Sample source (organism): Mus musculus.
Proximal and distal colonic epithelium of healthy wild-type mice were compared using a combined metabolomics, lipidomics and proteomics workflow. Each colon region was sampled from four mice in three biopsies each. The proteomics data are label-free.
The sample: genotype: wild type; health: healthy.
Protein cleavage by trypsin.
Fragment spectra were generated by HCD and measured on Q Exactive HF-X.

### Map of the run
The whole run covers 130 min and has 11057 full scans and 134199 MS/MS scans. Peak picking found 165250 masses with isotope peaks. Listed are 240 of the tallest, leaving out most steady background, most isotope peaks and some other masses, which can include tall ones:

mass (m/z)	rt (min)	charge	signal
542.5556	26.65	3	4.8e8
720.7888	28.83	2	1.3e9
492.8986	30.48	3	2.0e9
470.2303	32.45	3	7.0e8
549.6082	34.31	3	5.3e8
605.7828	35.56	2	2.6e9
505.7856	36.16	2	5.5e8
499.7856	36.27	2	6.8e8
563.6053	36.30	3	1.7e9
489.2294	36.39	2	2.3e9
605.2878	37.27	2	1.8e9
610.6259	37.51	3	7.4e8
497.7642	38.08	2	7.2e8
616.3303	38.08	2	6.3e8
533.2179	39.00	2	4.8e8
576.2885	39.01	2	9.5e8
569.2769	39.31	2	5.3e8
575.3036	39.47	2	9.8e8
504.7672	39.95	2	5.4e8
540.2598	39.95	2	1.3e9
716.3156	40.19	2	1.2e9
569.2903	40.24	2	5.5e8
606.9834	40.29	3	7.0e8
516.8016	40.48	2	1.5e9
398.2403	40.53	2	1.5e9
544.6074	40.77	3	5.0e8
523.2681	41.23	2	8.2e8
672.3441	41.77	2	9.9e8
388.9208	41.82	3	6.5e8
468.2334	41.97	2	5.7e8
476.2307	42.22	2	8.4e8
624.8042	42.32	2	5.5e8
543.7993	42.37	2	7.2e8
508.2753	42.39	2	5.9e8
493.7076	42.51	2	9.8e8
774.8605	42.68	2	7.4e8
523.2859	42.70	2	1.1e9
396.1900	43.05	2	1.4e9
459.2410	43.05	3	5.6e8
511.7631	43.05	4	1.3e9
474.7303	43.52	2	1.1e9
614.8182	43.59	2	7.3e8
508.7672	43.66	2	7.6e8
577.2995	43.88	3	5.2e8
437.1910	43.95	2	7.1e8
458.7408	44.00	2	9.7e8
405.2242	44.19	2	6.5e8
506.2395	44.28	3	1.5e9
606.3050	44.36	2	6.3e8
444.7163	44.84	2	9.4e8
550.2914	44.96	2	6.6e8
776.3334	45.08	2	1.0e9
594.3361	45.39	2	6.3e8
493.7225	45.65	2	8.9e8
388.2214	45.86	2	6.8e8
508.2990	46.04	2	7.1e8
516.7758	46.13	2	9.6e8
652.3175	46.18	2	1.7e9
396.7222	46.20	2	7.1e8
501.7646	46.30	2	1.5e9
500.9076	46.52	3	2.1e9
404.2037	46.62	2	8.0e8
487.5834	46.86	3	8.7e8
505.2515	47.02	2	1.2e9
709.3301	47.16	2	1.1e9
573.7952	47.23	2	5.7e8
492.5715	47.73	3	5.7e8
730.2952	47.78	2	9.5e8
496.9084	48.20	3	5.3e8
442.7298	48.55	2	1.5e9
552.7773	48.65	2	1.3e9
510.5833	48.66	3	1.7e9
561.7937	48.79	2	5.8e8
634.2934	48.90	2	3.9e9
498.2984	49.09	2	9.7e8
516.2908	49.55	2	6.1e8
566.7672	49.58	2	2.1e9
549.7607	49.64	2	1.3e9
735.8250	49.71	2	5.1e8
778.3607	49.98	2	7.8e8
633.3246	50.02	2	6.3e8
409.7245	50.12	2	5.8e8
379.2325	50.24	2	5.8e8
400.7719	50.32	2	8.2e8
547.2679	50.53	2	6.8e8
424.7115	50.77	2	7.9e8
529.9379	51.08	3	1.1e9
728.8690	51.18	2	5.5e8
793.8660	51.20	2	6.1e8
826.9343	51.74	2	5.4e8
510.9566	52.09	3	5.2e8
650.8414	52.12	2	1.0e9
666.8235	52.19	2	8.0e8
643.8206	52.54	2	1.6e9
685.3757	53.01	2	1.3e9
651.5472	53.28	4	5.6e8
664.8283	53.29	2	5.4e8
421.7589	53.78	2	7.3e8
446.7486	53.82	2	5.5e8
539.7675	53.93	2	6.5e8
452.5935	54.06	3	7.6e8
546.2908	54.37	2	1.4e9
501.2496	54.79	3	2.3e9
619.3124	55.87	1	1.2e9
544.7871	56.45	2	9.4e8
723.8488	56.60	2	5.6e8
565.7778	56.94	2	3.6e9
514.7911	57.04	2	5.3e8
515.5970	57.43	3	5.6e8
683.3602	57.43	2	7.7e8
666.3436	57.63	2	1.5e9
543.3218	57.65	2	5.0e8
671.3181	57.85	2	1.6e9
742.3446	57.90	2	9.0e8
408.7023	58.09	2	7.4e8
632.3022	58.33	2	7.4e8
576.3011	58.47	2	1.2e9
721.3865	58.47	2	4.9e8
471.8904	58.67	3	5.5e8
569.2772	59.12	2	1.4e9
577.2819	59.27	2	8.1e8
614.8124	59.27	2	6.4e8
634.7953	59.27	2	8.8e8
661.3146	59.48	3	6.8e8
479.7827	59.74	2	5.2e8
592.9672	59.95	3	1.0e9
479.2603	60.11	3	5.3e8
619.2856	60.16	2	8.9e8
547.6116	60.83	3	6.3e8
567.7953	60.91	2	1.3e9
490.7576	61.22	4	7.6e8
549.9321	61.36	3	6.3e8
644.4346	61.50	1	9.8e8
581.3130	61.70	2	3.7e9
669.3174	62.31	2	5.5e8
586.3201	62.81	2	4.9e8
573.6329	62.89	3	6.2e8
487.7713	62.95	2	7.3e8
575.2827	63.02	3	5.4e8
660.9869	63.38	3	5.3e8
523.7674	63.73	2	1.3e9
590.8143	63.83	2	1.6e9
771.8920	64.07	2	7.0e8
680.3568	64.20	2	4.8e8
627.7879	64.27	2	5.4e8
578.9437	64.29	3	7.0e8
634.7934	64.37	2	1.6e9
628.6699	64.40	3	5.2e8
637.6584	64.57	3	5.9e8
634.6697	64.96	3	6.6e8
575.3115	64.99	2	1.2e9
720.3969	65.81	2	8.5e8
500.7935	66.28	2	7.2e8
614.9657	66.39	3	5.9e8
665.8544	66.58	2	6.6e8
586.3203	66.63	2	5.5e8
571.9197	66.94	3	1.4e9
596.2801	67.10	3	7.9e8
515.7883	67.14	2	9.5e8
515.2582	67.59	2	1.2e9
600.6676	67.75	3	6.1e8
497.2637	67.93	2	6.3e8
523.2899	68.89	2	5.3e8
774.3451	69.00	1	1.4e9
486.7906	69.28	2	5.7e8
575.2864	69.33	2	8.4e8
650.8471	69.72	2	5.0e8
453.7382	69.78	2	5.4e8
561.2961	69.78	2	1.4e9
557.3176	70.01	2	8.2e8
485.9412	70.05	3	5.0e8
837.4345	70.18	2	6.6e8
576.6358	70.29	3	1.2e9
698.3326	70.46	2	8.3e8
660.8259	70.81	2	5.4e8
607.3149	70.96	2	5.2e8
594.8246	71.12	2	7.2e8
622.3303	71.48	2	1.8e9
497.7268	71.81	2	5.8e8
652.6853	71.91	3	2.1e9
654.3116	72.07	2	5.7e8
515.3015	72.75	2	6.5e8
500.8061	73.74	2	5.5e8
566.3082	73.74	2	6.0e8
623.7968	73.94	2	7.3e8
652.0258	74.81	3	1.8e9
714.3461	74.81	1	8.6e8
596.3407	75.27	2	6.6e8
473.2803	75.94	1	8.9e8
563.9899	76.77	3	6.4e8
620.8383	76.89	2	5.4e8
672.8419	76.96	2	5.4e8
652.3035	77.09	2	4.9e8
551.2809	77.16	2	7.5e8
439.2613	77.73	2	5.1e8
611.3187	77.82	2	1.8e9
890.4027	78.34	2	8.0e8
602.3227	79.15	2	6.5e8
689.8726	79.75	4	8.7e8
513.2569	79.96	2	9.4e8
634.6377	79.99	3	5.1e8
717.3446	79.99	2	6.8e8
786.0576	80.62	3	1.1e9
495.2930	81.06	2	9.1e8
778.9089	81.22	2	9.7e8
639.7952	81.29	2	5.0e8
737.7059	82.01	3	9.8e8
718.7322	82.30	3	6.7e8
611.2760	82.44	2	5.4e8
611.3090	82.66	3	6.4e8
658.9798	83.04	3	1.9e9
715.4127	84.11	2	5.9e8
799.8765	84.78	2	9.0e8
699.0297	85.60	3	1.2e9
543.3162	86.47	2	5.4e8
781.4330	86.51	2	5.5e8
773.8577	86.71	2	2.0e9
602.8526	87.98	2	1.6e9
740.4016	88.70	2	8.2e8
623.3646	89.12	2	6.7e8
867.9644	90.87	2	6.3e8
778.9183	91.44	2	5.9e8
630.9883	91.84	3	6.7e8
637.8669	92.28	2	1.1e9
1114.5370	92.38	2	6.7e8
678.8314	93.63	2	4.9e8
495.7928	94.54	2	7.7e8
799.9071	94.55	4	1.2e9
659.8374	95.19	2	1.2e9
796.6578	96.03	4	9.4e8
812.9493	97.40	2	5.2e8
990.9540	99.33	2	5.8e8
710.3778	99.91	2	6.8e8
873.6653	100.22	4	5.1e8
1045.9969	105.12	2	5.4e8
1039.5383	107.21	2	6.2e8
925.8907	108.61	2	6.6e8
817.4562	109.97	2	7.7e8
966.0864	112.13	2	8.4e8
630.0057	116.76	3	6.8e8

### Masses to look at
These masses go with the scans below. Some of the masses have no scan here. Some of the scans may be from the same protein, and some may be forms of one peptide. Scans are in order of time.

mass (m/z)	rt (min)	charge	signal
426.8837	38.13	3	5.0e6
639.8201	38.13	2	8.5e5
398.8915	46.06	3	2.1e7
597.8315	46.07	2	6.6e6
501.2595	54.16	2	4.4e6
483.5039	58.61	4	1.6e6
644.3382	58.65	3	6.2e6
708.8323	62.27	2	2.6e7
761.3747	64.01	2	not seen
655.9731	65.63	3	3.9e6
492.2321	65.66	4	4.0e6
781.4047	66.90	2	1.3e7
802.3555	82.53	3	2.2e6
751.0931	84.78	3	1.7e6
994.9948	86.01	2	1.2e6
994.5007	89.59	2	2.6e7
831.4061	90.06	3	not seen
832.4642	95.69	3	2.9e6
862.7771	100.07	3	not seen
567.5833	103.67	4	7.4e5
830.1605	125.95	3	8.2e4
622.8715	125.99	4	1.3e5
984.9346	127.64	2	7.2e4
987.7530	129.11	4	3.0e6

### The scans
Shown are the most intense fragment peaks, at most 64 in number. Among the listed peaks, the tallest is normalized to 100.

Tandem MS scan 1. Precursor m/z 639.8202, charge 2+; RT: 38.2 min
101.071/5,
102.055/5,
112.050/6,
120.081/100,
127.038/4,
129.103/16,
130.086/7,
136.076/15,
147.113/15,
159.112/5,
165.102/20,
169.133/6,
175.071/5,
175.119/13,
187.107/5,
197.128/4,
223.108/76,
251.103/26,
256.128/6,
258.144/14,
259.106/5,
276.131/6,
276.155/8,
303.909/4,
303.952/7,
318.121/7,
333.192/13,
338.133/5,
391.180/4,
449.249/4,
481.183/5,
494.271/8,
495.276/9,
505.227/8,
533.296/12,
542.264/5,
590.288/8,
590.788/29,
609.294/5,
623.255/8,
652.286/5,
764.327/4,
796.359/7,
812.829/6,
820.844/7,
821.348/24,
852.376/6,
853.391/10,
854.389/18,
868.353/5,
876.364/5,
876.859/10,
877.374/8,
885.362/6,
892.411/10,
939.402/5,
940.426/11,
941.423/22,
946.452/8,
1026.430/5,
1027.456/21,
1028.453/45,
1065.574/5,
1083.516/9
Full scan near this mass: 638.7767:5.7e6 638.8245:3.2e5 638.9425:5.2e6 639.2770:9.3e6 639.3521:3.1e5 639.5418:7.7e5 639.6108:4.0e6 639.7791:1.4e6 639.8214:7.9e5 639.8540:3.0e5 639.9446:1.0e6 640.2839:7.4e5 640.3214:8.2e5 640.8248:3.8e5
Marked peaks: 147.113 is y1 +K; 333.192 is y2 +W; 892.411 is y7; 590.288 is y10 2+ +SSI; 187.107 is b2 +VS; 946.452 is b9; 129.103 is y1-H2O; 130.086 is y1-NH3; 256.128 is b3-H2O; 159.112 is a2
Putative IDs:
- VSSINDKSDWK (0.90)

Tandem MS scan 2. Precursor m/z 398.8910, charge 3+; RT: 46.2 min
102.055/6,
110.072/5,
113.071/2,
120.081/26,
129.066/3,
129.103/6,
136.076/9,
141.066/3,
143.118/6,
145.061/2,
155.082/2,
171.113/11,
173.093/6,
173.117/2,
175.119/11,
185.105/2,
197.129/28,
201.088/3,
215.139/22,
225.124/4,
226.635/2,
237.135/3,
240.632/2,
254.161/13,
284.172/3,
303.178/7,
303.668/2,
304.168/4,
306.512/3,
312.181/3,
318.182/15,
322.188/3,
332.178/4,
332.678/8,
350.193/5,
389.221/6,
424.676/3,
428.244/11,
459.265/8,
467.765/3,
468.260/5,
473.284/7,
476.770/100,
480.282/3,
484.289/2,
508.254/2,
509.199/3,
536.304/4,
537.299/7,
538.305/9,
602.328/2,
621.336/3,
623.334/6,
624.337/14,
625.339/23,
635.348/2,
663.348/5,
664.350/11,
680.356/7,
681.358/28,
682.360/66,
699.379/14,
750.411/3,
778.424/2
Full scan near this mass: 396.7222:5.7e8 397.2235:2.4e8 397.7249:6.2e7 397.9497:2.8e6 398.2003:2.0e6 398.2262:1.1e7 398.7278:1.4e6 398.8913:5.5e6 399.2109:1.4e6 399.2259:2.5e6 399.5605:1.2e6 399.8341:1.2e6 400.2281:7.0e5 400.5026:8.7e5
Marked peaks: 175.119 is y1 +R; 303.178 is y2 +Q; 473.284 is y4 +GL; 602.328 is y5 +E; 699.379 is y6 +P; 350.193 is y6 2+; 428.244 is y7 2+ +R; 476.770 is y8 2+ +P; 318.182 is y8 3+; 467.765 is y8-H2O 2+; 468.260 is y8-NH3 2+; 225.124 is b2-H2O; 102.055 is a1; 215.139 is a2; 143.118 is int GL-CO; 171.113 is int GL; 254.161 is int PR
Putative IDs:
- ELPRPEGLQR (0.99)

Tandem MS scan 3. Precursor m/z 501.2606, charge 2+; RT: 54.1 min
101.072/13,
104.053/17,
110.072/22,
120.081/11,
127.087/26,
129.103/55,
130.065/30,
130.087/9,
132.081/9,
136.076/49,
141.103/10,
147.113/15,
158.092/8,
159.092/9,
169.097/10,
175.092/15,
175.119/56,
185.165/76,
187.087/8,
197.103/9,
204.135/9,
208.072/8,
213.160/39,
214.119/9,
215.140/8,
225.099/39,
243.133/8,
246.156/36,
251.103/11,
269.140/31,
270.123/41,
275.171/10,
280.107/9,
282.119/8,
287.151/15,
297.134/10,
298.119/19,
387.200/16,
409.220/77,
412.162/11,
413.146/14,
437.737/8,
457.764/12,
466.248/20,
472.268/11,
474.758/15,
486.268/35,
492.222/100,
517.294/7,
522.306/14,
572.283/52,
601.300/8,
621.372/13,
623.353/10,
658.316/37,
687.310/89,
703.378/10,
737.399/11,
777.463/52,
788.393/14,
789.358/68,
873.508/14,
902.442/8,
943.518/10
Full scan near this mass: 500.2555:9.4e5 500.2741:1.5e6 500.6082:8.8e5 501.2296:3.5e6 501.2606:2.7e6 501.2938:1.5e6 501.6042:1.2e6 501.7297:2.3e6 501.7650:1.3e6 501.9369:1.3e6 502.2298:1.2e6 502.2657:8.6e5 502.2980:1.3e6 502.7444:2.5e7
Marked peaks: 175.119 is y1 +R; 387.200 is y3 +PD; 486.268 is y4 +V; 601.300 is y5 +D; 658.316 is y6 +G; 789.358 is y7 +M; 902.442 is y8 +L; 213.160 is b2 +VL; 158.092 is y1-NH3; 185.165 is a2; 104.053 is imm(M)
Putative IDs:
- VLMGDVPDR (0.99)

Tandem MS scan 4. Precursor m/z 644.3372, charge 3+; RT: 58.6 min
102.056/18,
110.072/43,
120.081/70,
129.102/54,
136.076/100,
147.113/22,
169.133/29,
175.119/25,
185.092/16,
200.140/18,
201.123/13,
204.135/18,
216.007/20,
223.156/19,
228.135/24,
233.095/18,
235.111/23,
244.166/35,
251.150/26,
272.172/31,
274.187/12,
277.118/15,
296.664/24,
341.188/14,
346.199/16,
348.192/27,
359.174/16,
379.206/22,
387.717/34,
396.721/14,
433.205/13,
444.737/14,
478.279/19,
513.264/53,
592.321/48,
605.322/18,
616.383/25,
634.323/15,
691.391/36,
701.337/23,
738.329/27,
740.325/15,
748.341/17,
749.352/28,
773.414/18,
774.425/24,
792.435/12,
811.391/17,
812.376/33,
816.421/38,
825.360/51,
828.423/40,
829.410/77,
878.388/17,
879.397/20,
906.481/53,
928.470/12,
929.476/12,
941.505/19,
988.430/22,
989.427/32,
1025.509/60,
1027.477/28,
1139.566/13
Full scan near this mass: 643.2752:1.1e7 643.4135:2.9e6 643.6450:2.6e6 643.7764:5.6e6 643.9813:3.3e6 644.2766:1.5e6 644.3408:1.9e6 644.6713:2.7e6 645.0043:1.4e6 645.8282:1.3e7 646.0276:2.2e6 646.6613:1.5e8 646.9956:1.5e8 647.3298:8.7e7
Marked peaks: 147.113 is y1 +K; 204.135 is y2 +G; 701.337 is y6; 928.470 is y8 +VQ; 1025.509 is y9 +P; 513.264 is y9 2+; 1139.566 is y10 +N; 251.150 is b2 +HL; 379.206 is b3 +Q; 478.279 is b4 +V; 592.321 is b5 +N; 296.664 is b5 2+; 691.391 is b6 +V; 346.199 is b6 2+; 792.435 is b7 +T; 396.721 is b7 2+; 906.481 is b8 +N; 129.102 is y1-H2O; 811.391 is y7-H2O; 812.376 is y7-NH3; 774.425 is b7-H2O; 387.717 is b7-H2O 2+; 444.737 is b8-H2O 2+; 223.156 is a2; 201.123 is int VT; 228.135 is int QV; 110.072 is imm(H); 929.476 is y8 13C
Putative IDs:
- HLQVNVTNPVQC(+57.02)SLHGK (0.99)
Probably mixed in: AKASLNGADIYSGC(+57.02)C(+57.02)TLK/3 at m/z 643.64, with 200.140 is b2; 738.329 is y6; 825.360 is y7; 828.423 is b9; 941.505 is b10; 988.430 is y8

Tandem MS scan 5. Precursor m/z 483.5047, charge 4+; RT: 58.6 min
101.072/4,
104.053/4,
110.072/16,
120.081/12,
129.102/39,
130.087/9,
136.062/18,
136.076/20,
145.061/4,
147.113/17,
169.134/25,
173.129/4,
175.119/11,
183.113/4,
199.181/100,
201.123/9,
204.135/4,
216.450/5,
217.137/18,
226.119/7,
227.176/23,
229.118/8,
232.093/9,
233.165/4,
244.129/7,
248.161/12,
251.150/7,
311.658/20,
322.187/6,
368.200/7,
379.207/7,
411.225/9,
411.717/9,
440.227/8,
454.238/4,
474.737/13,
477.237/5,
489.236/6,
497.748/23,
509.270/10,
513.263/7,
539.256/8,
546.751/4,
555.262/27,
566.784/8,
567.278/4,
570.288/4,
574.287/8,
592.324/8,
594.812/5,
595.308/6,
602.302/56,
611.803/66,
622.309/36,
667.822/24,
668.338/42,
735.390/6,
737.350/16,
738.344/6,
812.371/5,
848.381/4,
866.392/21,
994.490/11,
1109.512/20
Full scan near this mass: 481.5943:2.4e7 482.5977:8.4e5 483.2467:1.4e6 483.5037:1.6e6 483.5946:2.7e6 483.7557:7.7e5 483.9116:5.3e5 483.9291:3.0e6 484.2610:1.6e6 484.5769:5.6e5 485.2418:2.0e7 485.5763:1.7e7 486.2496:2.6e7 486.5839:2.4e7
The same neutral mass as scan 4, in a different charge state and at about the same time. Recurring here: scan 4's b2, b3, b5, y1, y2 and y9 2+.
Marked peaks: 147.113 is y1 +K; 204.135 is y2 +G; 513.263 is y9 2+; 570.288 is y10 2+ +N; 251.150 is b2 +HL; 379.207 is b3 +Q; 592.324 is b5 +VN; 129.102 is y1-H2O; 130.087 is y1-NH3; 812.371 is y7-NH3; 611.803 is y11-H2O 2+; 101.072 is imm(Q); 110.072 is imm(H)
Putative IDs:
- HLQVNVTNPVQC(+57.02)SLHGK (0.90)
Probably mixed in: IIIDKEYYYTK/3 at m/z 483.59, with 227.176 is b2; 248.161 is y2; 411.225 is y3; 574.287 is y4; 737.350 is y5; 866.392 is y6; 994.490 is y7; 1109.512 is y8

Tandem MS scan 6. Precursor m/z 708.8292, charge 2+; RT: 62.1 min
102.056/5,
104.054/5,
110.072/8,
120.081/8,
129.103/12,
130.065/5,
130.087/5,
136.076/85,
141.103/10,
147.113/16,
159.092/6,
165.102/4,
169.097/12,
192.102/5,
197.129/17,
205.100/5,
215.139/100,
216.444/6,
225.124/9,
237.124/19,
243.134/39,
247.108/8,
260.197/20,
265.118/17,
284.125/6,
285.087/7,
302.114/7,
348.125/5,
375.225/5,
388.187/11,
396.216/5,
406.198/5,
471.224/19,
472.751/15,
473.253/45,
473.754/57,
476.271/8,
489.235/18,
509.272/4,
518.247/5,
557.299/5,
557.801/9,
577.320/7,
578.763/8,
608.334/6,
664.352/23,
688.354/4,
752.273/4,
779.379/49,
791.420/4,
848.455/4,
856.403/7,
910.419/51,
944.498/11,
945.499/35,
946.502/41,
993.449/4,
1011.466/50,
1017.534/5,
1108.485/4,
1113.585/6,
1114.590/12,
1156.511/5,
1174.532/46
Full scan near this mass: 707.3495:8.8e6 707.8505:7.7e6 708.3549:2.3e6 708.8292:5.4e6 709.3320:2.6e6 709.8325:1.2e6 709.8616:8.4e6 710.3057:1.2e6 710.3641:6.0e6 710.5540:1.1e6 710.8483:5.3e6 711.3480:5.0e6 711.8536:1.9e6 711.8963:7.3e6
Marked peaks: 147.113 is y1 +K; 260.197 is y2 +I; 375.225 is y3 +D; 476.271 is y4 +T; 577.320 is y5 +T; 664.352 is y6 +S; 779.379 is y7 +D; 910.419 is y8 +M; 1011.466 is y9 +T; 1174.532 is y10 +Y; 243.134 is b2 +EI; 406.198 is b3 +Y; 129.103 is y1-H2O; 130.087 is y1-NH3; 993.449 is y9-H2O; 1156.511 is y10-H2O; 578.763 is y10-H2O 2+; 225.124 is b2-H2O; 388.187 is b3-H2O; 489.235 is b4-H2O; 102.056 is a1; 215.139 is a2; 237.124 is int YT-CO; 247.108 is int YT-H2O; 265.118 is int YT; 348.125 is int TMD; 104.054 is imm(M); 136.076 is imm(Y)
Putative IDs:
- EIYTMDSTTDIK (0.90)

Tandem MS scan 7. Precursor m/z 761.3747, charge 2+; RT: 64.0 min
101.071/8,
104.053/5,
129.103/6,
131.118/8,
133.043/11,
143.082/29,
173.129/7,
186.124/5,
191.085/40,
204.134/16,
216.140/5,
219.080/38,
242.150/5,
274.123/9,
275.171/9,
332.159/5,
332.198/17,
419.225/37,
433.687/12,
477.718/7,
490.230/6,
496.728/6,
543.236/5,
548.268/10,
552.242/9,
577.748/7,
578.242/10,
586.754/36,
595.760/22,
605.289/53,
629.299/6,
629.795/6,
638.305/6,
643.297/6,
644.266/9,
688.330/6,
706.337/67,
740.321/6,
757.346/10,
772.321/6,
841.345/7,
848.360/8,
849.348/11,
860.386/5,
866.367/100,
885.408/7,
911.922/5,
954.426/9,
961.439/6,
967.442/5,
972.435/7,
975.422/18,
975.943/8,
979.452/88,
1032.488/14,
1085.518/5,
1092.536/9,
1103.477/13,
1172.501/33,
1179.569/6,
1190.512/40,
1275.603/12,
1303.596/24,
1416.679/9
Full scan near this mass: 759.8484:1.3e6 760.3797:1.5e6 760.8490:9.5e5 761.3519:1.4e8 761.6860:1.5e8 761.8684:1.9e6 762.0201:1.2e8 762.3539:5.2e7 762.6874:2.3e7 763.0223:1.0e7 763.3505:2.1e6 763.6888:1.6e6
Marked peaks: 204.134 is y2 +GK; 275.171 is y3 +A; 419.225 is y5 +SG; 548.268 is y6 +E; 605.289 is y7 +G; 129.103 is y1-H2O; 186.124 is y2-H2O; 101.071 is imm(Q); 104.053 is imm(M)
Putative IDs:
- RDQAVM(+15.99)ISGESGAGK (0.80)
- something unlisted (0.20)

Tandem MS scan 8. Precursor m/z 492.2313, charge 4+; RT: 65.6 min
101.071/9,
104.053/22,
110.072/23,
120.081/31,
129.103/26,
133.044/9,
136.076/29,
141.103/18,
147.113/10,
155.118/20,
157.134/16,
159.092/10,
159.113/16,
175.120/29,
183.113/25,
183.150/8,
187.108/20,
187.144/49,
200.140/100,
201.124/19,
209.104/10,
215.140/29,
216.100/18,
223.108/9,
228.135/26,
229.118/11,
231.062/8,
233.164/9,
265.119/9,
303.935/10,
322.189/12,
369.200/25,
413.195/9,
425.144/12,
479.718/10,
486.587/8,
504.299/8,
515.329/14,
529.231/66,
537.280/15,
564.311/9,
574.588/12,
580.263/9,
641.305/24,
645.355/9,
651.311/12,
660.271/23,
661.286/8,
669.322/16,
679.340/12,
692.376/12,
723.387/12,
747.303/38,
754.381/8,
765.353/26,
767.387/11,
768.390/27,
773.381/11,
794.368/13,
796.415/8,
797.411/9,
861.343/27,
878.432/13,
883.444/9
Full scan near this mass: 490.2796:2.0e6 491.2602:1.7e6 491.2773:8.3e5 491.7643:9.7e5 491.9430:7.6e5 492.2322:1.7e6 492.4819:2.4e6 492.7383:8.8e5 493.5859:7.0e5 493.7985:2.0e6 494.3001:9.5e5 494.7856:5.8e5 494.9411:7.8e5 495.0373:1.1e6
Marked peaks: 175.120 is y1 +R; 369.200 is y3 +GH; 529.231 is y4 +C(+57.02); 265.119 is y4 2+; 660.271 is y5 +M; 747.303 is y6 +S; 861.343 is y7 +N; 580.263 is y15 3+; 228.135 is b2 +NI; 765.353 is b7; 878.432 is b8 +I; 200.140 is a2; 425.144 is int DDGH; 104.053 is imm(M); 110.072 is imm(H); 133.044 is imm(C(cam))
Putative IDs:
- NIDDGHIININSMC(+57.02)GHR (0.99)

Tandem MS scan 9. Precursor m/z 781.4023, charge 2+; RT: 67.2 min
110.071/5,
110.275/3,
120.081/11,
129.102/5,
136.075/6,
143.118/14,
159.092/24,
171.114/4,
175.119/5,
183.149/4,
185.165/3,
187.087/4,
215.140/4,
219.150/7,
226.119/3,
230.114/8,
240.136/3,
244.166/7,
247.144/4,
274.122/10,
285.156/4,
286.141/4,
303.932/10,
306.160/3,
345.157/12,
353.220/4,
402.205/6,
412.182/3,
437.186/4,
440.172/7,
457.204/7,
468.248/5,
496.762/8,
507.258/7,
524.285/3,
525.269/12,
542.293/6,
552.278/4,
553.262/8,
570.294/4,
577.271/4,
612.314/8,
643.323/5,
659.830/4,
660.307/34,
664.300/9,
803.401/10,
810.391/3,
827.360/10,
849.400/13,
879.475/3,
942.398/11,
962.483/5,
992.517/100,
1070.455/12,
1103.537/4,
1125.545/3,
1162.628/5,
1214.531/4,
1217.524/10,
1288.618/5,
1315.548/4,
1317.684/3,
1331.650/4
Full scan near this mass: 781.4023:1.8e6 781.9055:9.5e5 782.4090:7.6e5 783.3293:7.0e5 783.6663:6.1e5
Marked peaks: -
Putative IDs: none found

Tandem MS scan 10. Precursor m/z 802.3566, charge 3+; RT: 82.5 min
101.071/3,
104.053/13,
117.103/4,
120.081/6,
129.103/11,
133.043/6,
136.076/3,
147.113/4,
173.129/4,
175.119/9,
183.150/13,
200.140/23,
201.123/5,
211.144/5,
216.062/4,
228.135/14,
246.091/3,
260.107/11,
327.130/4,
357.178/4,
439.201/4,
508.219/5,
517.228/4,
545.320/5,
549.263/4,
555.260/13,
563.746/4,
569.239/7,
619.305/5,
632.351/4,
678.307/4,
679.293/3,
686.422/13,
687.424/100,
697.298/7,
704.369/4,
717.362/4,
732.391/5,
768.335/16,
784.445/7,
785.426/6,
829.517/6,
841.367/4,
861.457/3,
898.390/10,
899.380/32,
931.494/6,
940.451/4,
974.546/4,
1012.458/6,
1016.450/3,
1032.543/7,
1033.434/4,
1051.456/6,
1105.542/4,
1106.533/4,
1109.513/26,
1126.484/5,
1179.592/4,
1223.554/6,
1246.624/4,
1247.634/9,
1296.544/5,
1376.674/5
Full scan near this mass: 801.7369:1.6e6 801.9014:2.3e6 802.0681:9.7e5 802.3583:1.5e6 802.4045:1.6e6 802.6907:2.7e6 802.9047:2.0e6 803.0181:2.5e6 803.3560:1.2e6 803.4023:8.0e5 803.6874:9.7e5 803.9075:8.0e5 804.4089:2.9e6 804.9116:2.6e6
Marked peaks: 147.113 is y1 +K; 569.239 is y4 +C(+57.02)FD; 697.298 is y5 +Q; 768.335 is y6 +A; 899.380 is y7 +M; 1012.458 is y8 +I; 1109.513 is y9 +P; 555.260 is y9 2+; 1223.554 is y10 +N; 228.135 is b2 +NL; 717.362 is b6; 439.201 is b7 2+ +C(+57.02); 1051.456 is b9 +SS; 1296.544 is b11 +MN; 129.103 is y1-H2O; 679.293 is y5-H2O; 517.228 is b9-H2O 2+; 200.140 is a2; 101.071 is imm(Q); 104.053 is imm(M); 120.081 is imm(F); 133.043 is imm(C(cam))
Putative IDs:
- NLKETMC(+57.02)SSMNPIMAQC(+57.02)FDK (0.99)
Probably mixed in: VC(+57.02)ISILHAPGDDPMGYESSAER/3 at m/z 802.03, with 175.119 is y1; 260.107 is b2; 549.263 is y5; 678.307 is y6; 841.367 is y7; 898.390 is y8; 1126.484 is y10

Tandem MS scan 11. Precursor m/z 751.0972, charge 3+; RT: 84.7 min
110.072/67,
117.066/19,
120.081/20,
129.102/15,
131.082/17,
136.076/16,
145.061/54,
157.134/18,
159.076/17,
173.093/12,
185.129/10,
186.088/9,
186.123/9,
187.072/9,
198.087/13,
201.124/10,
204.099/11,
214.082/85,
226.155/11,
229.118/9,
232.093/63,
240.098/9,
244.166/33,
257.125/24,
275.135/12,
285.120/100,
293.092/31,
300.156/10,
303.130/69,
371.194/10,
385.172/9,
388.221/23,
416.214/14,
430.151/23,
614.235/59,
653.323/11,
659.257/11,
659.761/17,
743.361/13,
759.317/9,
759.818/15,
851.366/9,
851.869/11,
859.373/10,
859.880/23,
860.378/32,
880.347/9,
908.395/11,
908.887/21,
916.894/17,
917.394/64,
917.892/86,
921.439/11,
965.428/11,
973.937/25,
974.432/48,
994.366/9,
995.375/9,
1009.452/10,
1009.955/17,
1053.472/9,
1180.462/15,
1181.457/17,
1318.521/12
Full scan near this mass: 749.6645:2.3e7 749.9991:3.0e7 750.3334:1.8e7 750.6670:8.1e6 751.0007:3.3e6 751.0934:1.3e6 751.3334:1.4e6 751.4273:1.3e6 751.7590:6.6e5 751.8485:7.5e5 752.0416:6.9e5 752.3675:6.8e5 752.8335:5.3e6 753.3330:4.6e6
Marked peaks: 173.093 is b2 +TA
Putative IDs:
- TALEENPKKPIQDLLLSSVR (0.55)
- KVVDAKIAILTC(+57.02)PFEPPKPK (0.10)
- something unlisted (0.35)
The evidence is split between these peptides.

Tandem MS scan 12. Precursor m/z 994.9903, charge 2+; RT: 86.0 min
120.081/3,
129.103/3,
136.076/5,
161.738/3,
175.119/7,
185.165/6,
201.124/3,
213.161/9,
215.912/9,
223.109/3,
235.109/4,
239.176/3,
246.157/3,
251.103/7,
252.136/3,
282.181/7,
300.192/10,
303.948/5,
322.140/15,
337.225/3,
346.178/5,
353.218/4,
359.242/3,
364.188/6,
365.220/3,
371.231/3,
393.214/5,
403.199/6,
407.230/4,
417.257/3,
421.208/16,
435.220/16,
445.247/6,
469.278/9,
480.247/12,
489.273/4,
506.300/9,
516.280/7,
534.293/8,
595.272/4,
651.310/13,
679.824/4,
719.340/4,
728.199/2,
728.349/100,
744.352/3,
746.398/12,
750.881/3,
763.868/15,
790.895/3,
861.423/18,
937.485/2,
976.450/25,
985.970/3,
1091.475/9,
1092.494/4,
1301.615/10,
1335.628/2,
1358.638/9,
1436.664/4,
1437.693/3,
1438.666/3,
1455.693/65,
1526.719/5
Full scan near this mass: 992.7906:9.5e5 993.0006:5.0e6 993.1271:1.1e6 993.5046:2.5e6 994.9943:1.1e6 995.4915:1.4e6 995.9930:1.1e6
Marked peaks: 175.119 is y1 +R; 246.157 is y2 +A; 359.242 is y3 +L; 746.398 is y6 +MQQ; 861.423 is y7 +D; 976.450 is y8 +N(+0.98); 1091.475 is y9 +D; 1301.615 is y11 +PL; 651.310 is y11 2+; 1358.638 is y12 +G; 679.824 is y12 2+; 1455.693 is y13 +P; 728.349 is y13 2+; 1526.719 is y14 +A; 763.868 is y14 2+; 213.161 is b2 +VL; 300.192 is b3 +S; 534.293 is b5 +YA; 1437.693 is y13-H2O; 1438.666 is y13-NH3; 719.340 is y13-H2O 2+; 282.181 is b3-H2O; 445.247 is b4-H2O; 516.280 is b5-H2O; 185.165 is a2; 506.300 is a5; 201.124 is int LS; 223.109 is int SY-CO; 235.109 is int YA; 251.103 is int SY; 252.136 is int PGP; 322.140 is int SYA; 346.178 is int LSY-H2O; 364.188 is int LSY; 365.220 is int PGPL; 480.247 is int PGPLD; 595.272 is int PGPLDN(+0.98); 136.076 is imm(Y)
Putative IDs:
- VLSYAPGPLDN(+0.98)DMQQLAR (0.99)

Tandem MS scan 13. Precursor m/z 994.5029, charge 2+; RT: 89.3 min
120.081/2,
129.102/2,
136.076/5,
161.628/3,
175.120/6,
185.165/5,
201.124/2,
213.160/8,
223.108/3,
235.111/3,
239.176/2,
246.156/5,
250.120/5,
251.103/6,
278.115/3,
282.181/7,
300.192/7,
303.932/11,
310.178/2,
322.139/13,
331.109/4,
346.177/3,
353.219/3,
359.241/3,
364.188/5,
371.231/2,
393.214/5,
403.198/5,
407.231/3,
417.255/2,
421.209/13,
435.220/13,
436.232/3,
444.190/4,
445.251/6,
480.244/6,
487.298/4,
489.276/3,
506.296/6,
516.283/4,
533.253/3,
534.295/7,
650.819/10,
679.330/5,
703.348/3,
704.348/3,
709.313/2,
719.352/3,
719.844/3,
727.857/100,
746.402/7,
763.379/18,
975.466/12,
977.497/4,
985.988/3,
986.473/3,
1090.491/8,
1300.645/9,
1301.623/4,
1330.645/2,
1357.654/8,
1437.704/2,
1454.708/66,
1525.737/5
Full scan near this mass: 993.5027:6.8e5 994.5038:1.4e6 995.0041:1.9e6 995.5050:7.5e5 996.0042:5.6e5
Compared with scan 12, the neutral mass is about 0.97 Da lighter. Shared peaks include that scan's b2, b3, b5, y1, y2, y3 and y6. Moved by the same mass, divided by the ion's charge: scan 12's y8 to 975.466, y9 to 1090.491, y11 to 1300.645, y11 2+ to 650.819, y12 to 1357.654.
Marked peaks: 175.120 is y1 +R; 246.156 is y2 +A; 359.241 is y3 +L; 487.298 is y4 +Q; 746.402 is y6 +MQ; 975.466 is y8 +ND; 1090.491 is y9 +D; 1300.645 is y11 +PL; 650.819 is y11 2+; 1357.654 is y12 +G; 679.330 is y12 2+; 1454.708 is y13 +P; 727.857 is y13 2+; 1525.737 is y14 +A; 763.379 is y14 2+; 213.160 is b2 +VL; 300.192 is b3 +S; 534.295 is b5 +YA; 719.352 is y13-NH3 2+; 282.181 is b3-H2O; 445.251 is b4-H2O; 516.283 is b5-H2O; 185.165 is a2; 506.296 is a5; 985.988 is prec-NH3 2+; 201.124 is int LS; 223.108 is int SY-CO; 251.103 is int SY; 322.139 is int SYA; 346.177 is int LSY-H2O; 364.188 is int LSY; 480.244 is int PGPLD; 136.076 is imm(Y)
Putative IDs:
- VLSYAPGPLDNDMQQLAR (0.99)

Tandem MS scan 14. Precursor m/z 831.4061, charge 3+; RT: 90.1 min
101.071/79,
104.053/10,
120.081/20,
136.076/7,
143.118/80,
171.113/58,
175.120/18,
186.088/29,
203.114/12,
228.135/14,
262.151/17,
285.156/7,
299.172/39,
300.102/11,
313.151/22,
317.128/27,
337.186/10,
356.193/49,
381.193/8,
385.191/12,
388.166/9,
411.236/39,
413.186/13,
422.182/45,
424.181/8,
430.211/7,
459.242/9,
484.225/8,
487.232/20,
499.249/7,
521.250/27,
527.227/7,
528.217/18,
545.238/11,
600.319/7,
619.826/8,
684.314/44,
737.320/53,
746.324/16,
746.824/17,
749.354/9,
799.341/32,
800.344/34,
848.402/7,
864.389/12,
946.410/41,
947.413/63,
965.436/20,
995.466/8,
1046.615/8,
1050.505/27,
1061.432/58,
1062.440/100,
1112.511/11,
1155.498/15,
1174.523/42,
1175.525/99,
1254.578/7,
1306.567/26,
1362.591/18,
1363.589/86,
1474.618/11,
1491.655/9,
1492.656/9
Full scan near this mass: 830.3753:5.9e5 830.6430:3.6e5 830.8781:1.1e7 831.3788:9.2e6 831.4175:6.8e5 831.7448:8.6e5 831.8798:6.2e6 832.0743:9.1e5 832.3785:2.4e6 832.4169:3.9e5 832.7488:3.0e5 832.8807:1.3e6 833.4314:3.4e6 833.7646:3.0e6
Marked peaks: 175.120 is y1 +R; 749.354 is y6; 864.389 is y7 +D; 965.436 is y8 +T; 1112.511 is y9 +F; 1254.578 is y11 +AA; 619.826 is b12 2+; 424.181 is y7-NH3 2+; 120.081 is imm(F)
Putative IDs:
- VGTGPVRLEDVDAAFTDTDC(+57.02)VVR (0.90)
Probably mixed in: AVQGMLDFDYVC(+57.02)SR/2 at m/z 830.88, with 171.113 is b2; 262.151 is y2; 299.172 is b3; 356.193 is b4; 422.182 is y3; 487.232 is b5; 521.250 is y4; 600.319 is b6; 684.314 is y5; 799.341 is y6; 946.410 is y7; 1061.432 is y8; 1174.523 is y9; 1362.591 is y11

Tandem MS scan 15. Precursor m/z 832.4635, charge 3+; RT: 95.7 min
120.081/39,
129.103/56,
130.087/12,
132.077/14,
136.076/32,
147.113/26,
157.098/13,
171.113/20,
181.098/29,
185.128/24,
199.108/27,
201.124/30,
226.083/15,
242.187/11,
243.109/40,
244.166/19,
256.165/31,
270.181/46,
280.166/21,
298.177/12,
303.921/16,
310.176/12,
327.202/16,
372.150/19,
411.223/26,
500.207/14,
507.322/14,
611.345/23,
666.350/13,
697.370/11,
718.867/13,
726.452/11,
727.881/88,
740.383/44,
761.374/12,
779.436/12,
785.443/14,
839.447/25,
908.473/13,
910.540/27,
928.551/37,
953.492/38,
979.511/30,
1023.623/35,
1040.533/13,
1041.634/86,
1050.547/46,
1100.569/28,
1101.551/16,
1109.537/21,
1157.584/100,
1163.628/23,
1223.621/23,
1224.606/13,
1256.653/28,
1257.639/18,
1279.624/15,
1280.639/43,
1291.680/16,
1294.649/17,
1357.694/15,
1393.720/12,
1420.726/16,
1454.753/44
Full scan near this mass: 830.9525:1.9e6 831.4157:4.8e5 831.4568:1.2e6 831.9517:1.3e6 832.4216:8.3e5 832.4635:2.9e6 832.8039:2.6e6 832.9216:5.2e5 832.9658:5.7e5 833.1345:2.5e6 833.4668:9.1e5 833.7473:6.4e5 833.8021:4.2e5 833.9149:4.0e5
Marked peaks: 147.113 is y1 +K; 310.176 is y2 +Y; 411.223 is y3 +T; 611.345 is y5 +TV; 740.383 is y6 +E; 839.447 is y7 +V; 953.492 is y8 +N; 1100.569 is y9 +F; 1157.584 is y10 +G; 1256.653 is y11 +V; 1357.694 is y12 +T; 1454.753 is y13 +P; 727.881 is y13 2+; 242.187 is b2 +LK; 726.452 is b7; 928.551 is b9 +TT; 1041.634 is b10 +I; 129.103 is y1-H2O; 130.087 is y1-NH3; 718.867 is y13-H2O 2+; 910.540 is b9-H2O; 1023.623 is b10-H2O; 157.098 is int VG; 171.113 is int LG; 181.098 is int PT-H2O; 199.108 is int PT; 201.124 is int VT; 280.166 is int PTV-H2O; 298.177 is int PTV; 120.081 is imm(F); 136.076 is imm(Y)
Putative IDs:
- LKLGQSVTTIPTVGFNVETVTYK (0.99)
Probably mixed in: NQEQLAAELAEFTAK/2 at m/z 831.92, with 243.109 is b2; 372.150 is b3; 500.207 is b4; 666.350 is y6; 779.436 is y7; 908.473 is y8; 979.511 is y9; 1050.547 is y10; 1163.628 is y11; 1420.726 is y13

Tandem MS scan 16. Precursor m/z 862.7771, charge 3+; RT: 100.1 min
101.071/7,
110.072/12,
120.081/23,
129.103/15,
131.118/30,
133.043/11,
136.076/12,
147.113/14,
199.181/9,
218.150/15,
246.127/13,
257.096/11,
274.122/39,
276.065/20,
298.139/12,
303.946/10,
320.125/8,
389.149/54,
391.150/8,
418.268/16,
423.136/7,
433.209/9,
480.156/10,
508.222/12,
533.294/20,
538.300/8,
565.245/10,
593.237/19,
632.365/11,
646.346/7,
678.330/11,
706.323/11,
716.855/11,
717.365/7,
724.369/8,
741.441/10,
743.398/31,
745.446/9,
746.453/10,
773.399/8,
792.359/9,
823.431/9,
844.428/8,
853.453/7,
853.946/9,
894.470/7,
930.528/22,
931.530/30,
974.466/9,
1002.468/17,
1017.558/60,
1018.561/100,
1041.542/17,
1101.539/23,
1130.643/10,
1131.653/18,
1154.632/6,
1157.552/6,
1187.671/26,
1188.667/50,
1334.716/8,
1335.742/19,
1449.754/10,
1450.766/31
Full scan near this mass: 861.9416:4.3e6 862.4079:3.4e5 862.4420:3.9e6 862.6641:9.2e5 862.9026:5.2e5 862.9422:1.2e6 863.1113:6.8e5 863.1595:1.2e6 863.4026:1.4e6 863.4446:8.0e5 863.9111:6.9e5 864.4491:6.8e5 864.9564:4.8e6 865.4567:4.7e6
Marked peaks: 538.300 is y4; 724.369 is y6 +AD; 823.431 is y7 +V; 894.470 is y8 +A; 1041.542 is y9 +F; 1154.632 is y10 +L; 646.346 is y11 2+ +H; 743.398 is y13 2+ +PP; 1002.468 is b8; 1101.539 is b9 +V; 716.855 is b12 2+ +PPH; 773.399 is b13 2+ +L; 110.072 is imm(H); 120.081 is imm(F); 136.076 is imm(Y)
Putative IDs:
- YRGVSFYEVPPHLFAVADTVYR (0.90)

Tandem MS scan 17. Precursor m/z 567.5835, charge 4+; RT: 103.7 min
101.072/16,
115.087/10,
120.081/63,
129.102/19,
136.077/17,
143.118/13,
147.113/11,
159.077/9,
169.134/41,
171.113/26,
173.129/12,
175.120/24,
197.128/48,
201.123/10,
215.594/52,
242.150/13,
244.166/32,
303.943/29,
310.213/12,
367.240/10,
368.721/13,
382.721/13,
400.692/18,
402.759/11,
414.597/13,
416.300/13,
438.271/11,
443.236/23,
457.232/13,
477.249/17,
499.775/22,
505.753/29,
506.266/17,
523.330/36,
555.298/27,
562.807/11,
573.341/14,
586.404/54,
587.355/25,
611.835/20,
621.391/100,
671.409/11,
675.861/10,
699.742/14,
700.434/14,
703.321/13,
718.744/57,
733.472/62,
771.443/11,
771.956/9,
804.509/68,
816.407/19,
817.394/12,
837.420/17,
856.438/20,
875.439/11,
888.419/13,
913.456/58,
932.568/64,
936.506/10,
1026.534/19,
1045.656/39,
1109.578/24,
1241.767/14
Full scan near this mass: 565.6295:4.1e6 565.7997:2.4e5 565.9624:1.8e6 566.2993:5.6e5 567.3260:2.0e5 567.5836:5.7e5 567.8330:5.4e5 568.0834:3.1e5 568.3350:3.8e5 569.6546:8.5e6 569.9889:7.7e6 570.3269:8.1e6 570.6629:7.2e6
Marked peaks: 175.120 is y1 +R; 416.300 is y3 +LK; 586.404 is y5 +GI; 733.472 is y6 +F; 367.240 is y6 2+; 804.509 is y7 +A; 402.759 is y7 2+; 932.568 is y8 +Q; 1045.656 is y9 +I; 523.330 is y9 2+; 1241.767 is y11 +PV; 621.391 is y11 2+; 414.597 is y11 3+; 699.742 is y19 3+; 718.744 is y20 3+ +G; 171.113 is b2 +IG; 816.407 is b8; 913.456 is b9 +P; 457.232 is b9 2+; 1026.534 is b10 +I; 611.835 is b12 2+ +PV; 143.118 is a2; 169.134 is int PV-CO; 197.128 is int PV; 242.150 is int IQ; 310.213 is int IPV; 438.271 is int PVIQ; 101.072 is imm(Q); 120.081 is imm(F)
Putative IDs:
- IGGATERMPIPVIQAFGILKR (0.99)

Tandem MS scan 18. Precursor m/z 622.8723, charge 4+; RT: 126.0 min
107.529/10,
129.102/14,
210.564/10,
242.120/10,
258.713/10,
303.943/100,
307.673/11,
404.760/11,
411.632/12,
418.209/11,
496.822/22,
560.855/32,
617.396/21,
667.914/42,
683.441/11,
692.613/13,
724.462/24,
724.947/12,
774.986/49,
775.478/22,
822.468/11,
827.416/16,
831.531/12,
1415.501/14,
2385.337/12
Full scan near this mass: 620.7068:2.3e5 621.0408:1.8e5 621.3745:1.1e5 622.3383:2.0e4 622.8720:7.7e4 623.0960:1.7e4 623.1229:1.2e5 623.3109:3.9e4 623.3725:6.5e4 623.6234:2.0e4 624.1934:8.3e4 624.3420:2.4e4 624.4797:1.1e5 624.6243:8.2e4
Marked peaks: 404.760 is y7 2+; 496.822 is y9 2+ +AL; 560.855 is y10 2+ +Q; 617.396 is y11 2+ +L; 667.914 is y12 2+ +T; 724.462 is y13 2+ +L; 774.986 is y14 2+ +T; 831.531 is y15 2+ +L; 827.416 is b8
Putative IDs:
- KAN(+0.98)GVVQELTLTLQALGLPRPLR (0.85)
- something unlisted (0.15)

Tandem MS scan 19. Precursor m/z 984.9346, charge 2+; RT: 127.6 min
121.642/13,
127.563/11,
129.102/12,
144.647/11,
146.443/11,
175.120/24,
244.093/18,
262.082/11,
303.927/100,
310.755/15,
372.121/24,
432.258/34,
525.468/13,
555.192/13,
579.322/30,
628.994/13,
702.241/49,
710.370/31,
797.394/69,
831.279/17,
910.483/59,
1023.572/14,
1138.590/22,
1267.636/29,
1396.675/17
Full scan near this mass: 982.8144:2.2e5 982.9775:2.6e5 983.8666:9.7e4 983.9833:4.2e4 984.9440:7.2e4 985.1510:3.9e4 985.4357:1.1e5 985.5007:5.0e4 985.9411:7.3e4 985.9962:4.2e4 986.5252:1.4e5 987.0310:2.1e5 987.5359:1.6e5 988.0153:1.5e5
Marked peaks: 175.120 is y1 +R; 432.258 is y4 +SAV; 579.322 is y5 +F; 710.370 is y6 +M; 797.394 is y7 +S; 910.483 is y8 +L; 1023.572 is y9 +I; 1138.590 is y10 +D; 1267.636 is y11 +E; 1396.675 is y12 +E; 372.121 is b3 +C(+39.99)DL; 702.241 is b6 +SNE; 831.279 is b7 +E; 555.192 is b5-H2O; 244.093 is int NE
Putative IDs:
- C(+39.99)DLSNEEDILSMFSAVR (0.70)
- something unlisted (0.30)

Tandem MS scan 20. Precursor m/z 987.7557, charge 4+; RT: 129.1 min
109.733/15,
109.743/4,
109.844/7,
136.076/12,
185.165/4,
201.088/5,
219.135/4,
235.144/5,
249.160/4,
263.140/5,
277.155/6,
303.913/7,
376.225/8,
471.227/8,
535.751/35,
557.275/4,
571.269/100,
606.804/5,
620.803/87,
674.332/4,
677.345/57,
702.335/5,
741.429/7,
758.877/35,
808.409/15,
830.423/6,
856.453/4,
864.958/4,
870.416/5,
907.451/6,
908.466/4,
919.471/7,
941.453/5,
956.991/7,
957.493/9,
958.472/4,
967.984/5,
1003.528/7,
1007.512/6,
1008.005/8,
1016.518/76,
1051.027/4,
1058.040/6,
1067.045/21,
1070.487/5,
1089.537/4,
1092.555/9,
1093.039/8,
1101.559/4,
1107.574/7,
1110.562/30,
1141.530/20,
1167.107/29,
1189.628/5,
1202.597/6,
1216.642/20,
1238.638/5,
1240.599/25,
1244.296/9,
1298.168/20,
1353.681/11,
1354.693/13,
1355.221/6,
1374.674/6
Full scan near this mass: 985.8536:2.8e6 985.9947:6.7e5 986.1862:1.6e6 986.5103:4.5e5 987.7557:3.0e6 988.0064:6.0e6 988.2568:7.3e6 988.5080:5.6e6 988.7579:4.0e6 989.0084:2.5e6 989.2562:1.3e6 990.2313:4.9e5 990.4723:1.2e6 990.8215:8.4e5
Marked peaks: 219.135 is y2 +VT; 674.332 is y6; 830.423 is y7 +R; 1089.537 is y9 +QM; 1374.674 is y12 +GDI; 919.471 is y16 2+; 967.984 is y17 2+ +P; 1016.518 is y18 2+ +P; 1067.045 is y19 2+ +T; 1110.562 is y20 2+ +S; 1167.107 is y21 2+ +L; 1216.642 is y22 2+ +V; 1298.168 is y23 2+ +Y; 1354.693 is y24 2+ +I; 870.416 is b7; 941.453 is b8 +A; 471.227 is b8 2+; 1070.487 is b9 +E; 535.751 is b9 2+; 1141.530 is b10 +A; 571.269 is b10 2+; 1240.599 is b11 +V; 620.803 is b11 2+; 1353.681 is b12 +I; 677.345 is b12 2+; 758.877 is b13 2+ +Y; 808.409 is b14 2+ +V; 864.958 is b15 2+ +L; 908.466 is b16 2+ +S; 1007.512 is b18 2+ +TP; 1008.005 is y18-NH3 2+; 1058.040 is y19-H2O 2+; 1101.559 is y20-H2O 2+; 856.453 is b15-NH3 2+; 201.088 is int AE; 235.144 is int YV-CO; 249.160 is int IY-CO; 263.140 is int YV; 277.155 is int IY; 376.225 is int VIY; 136.076 is imm(Y)
Putative IDs:
- C(+57.02)LRPEDVAEAVIYVLSTPPHVQVGDIQMRPTEQVT (0.99)

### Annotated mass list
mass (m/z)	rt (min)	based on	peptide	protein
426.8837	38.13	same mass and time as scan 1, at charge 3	VSSINDKSDWK	Myo1c
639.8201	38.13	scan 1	VSSINDKSDWK	Myo1c
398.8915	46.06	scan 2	ELPRPEGLQR	Spr
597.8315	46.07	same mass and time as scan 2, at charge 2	ELPRPEGLQR	Spr
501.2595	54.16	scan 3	VLMGDVPDR	Fam98c
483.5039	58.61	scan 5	HLQVNVTNPVQC(+57.02)SLHGK	Myo1d
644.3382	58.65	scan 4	HLQVNVTNPVQC(+57.02)SLHGK	Myo1d
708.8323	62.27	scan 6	EIYTMDSTTDIK	Lamp1
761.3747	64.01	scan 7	RDQAVM(+15.99)ISGESGAGK (uncertain)	Myo1c, if the peptide is right
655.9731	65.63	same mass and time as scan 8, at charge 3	NIDDGHIININSMC(+57.02)GHR	Dhrs11
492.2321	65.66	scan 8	NIDDGHIININSMC(+57.02)GHR	Dhrs11
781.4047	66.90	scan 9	no label	-
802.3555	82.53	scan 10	NLKETMC(+57.02)SSMNPIMAQC(+57.02)FDK	Myo1c
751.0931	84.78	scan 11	TALEENPKKPIQDLLLSSVR (uncertain)	Pdcl3, if the peptide is right
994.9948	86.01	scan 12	VLSYAPGPLDN(+0.98)DMQQLAR	Spr
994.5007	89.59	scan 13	VLSYAPGPLDNDMQQLAR	Spr
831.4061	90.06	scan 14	VGTGPVRLEDVDAAFTDTDC(+57.02)VVR	Usp19
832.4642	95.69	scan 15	LKLGQSVTTIPTVGFNVETVTYK	Arf6
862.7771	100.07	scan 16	YRGVSFYEVPPHLFAVADTVYR	Myo1c
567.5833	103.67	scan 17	IGGATERMPIPVIQAFGILKR	Fh
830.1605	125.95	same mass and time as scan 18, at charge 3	KAN(+0.98)GVVQELTLTLQALGLPRPLR	Fam98c
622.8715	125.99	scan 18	KAN(+0.98)GVVQELTLTLQALGLPRPLR	Fam98c
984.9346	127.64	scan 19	C(+39.99)DLSNEEDILSMFSAVR (uncertain)	Dhrs11, if the peptide is right
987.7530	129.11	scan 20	C(+57.02)LRPEDVAEAVIYVLSTPPHVQVGDIQMRPTEQVT	Dhrs11

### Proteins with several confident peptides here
- Scans 1, 10 and 16: 3 peptides of Unconventional myosin-Ic (Myo1c, Q9WTI7). These scans cover residues 104-125, 275-285 and 569-588 of its 1063 residues. Scan 7 may belong here too.
- Scans 2, 12 and 13: 2 peptides of Sepiapterin reductase (Spr, Q64105). These scans cover residues 86-95 and 194-211 of its 261 residues.
- Scans 3 and 18: 2 peptides of Family with sequence similarity 98, member C (Fam98c, E9PYD1). These scans cover residues 140-162 and 298-306 of its 344 residues.
- Scans 8 and 20: 2 peptides of Dehydrogenase/reductase SDR family member 11 (Dhrs11, Q3U0B3). These scans cover residues 140-156 and 226-260 of its 260 residues. Scan 19 may belong here too.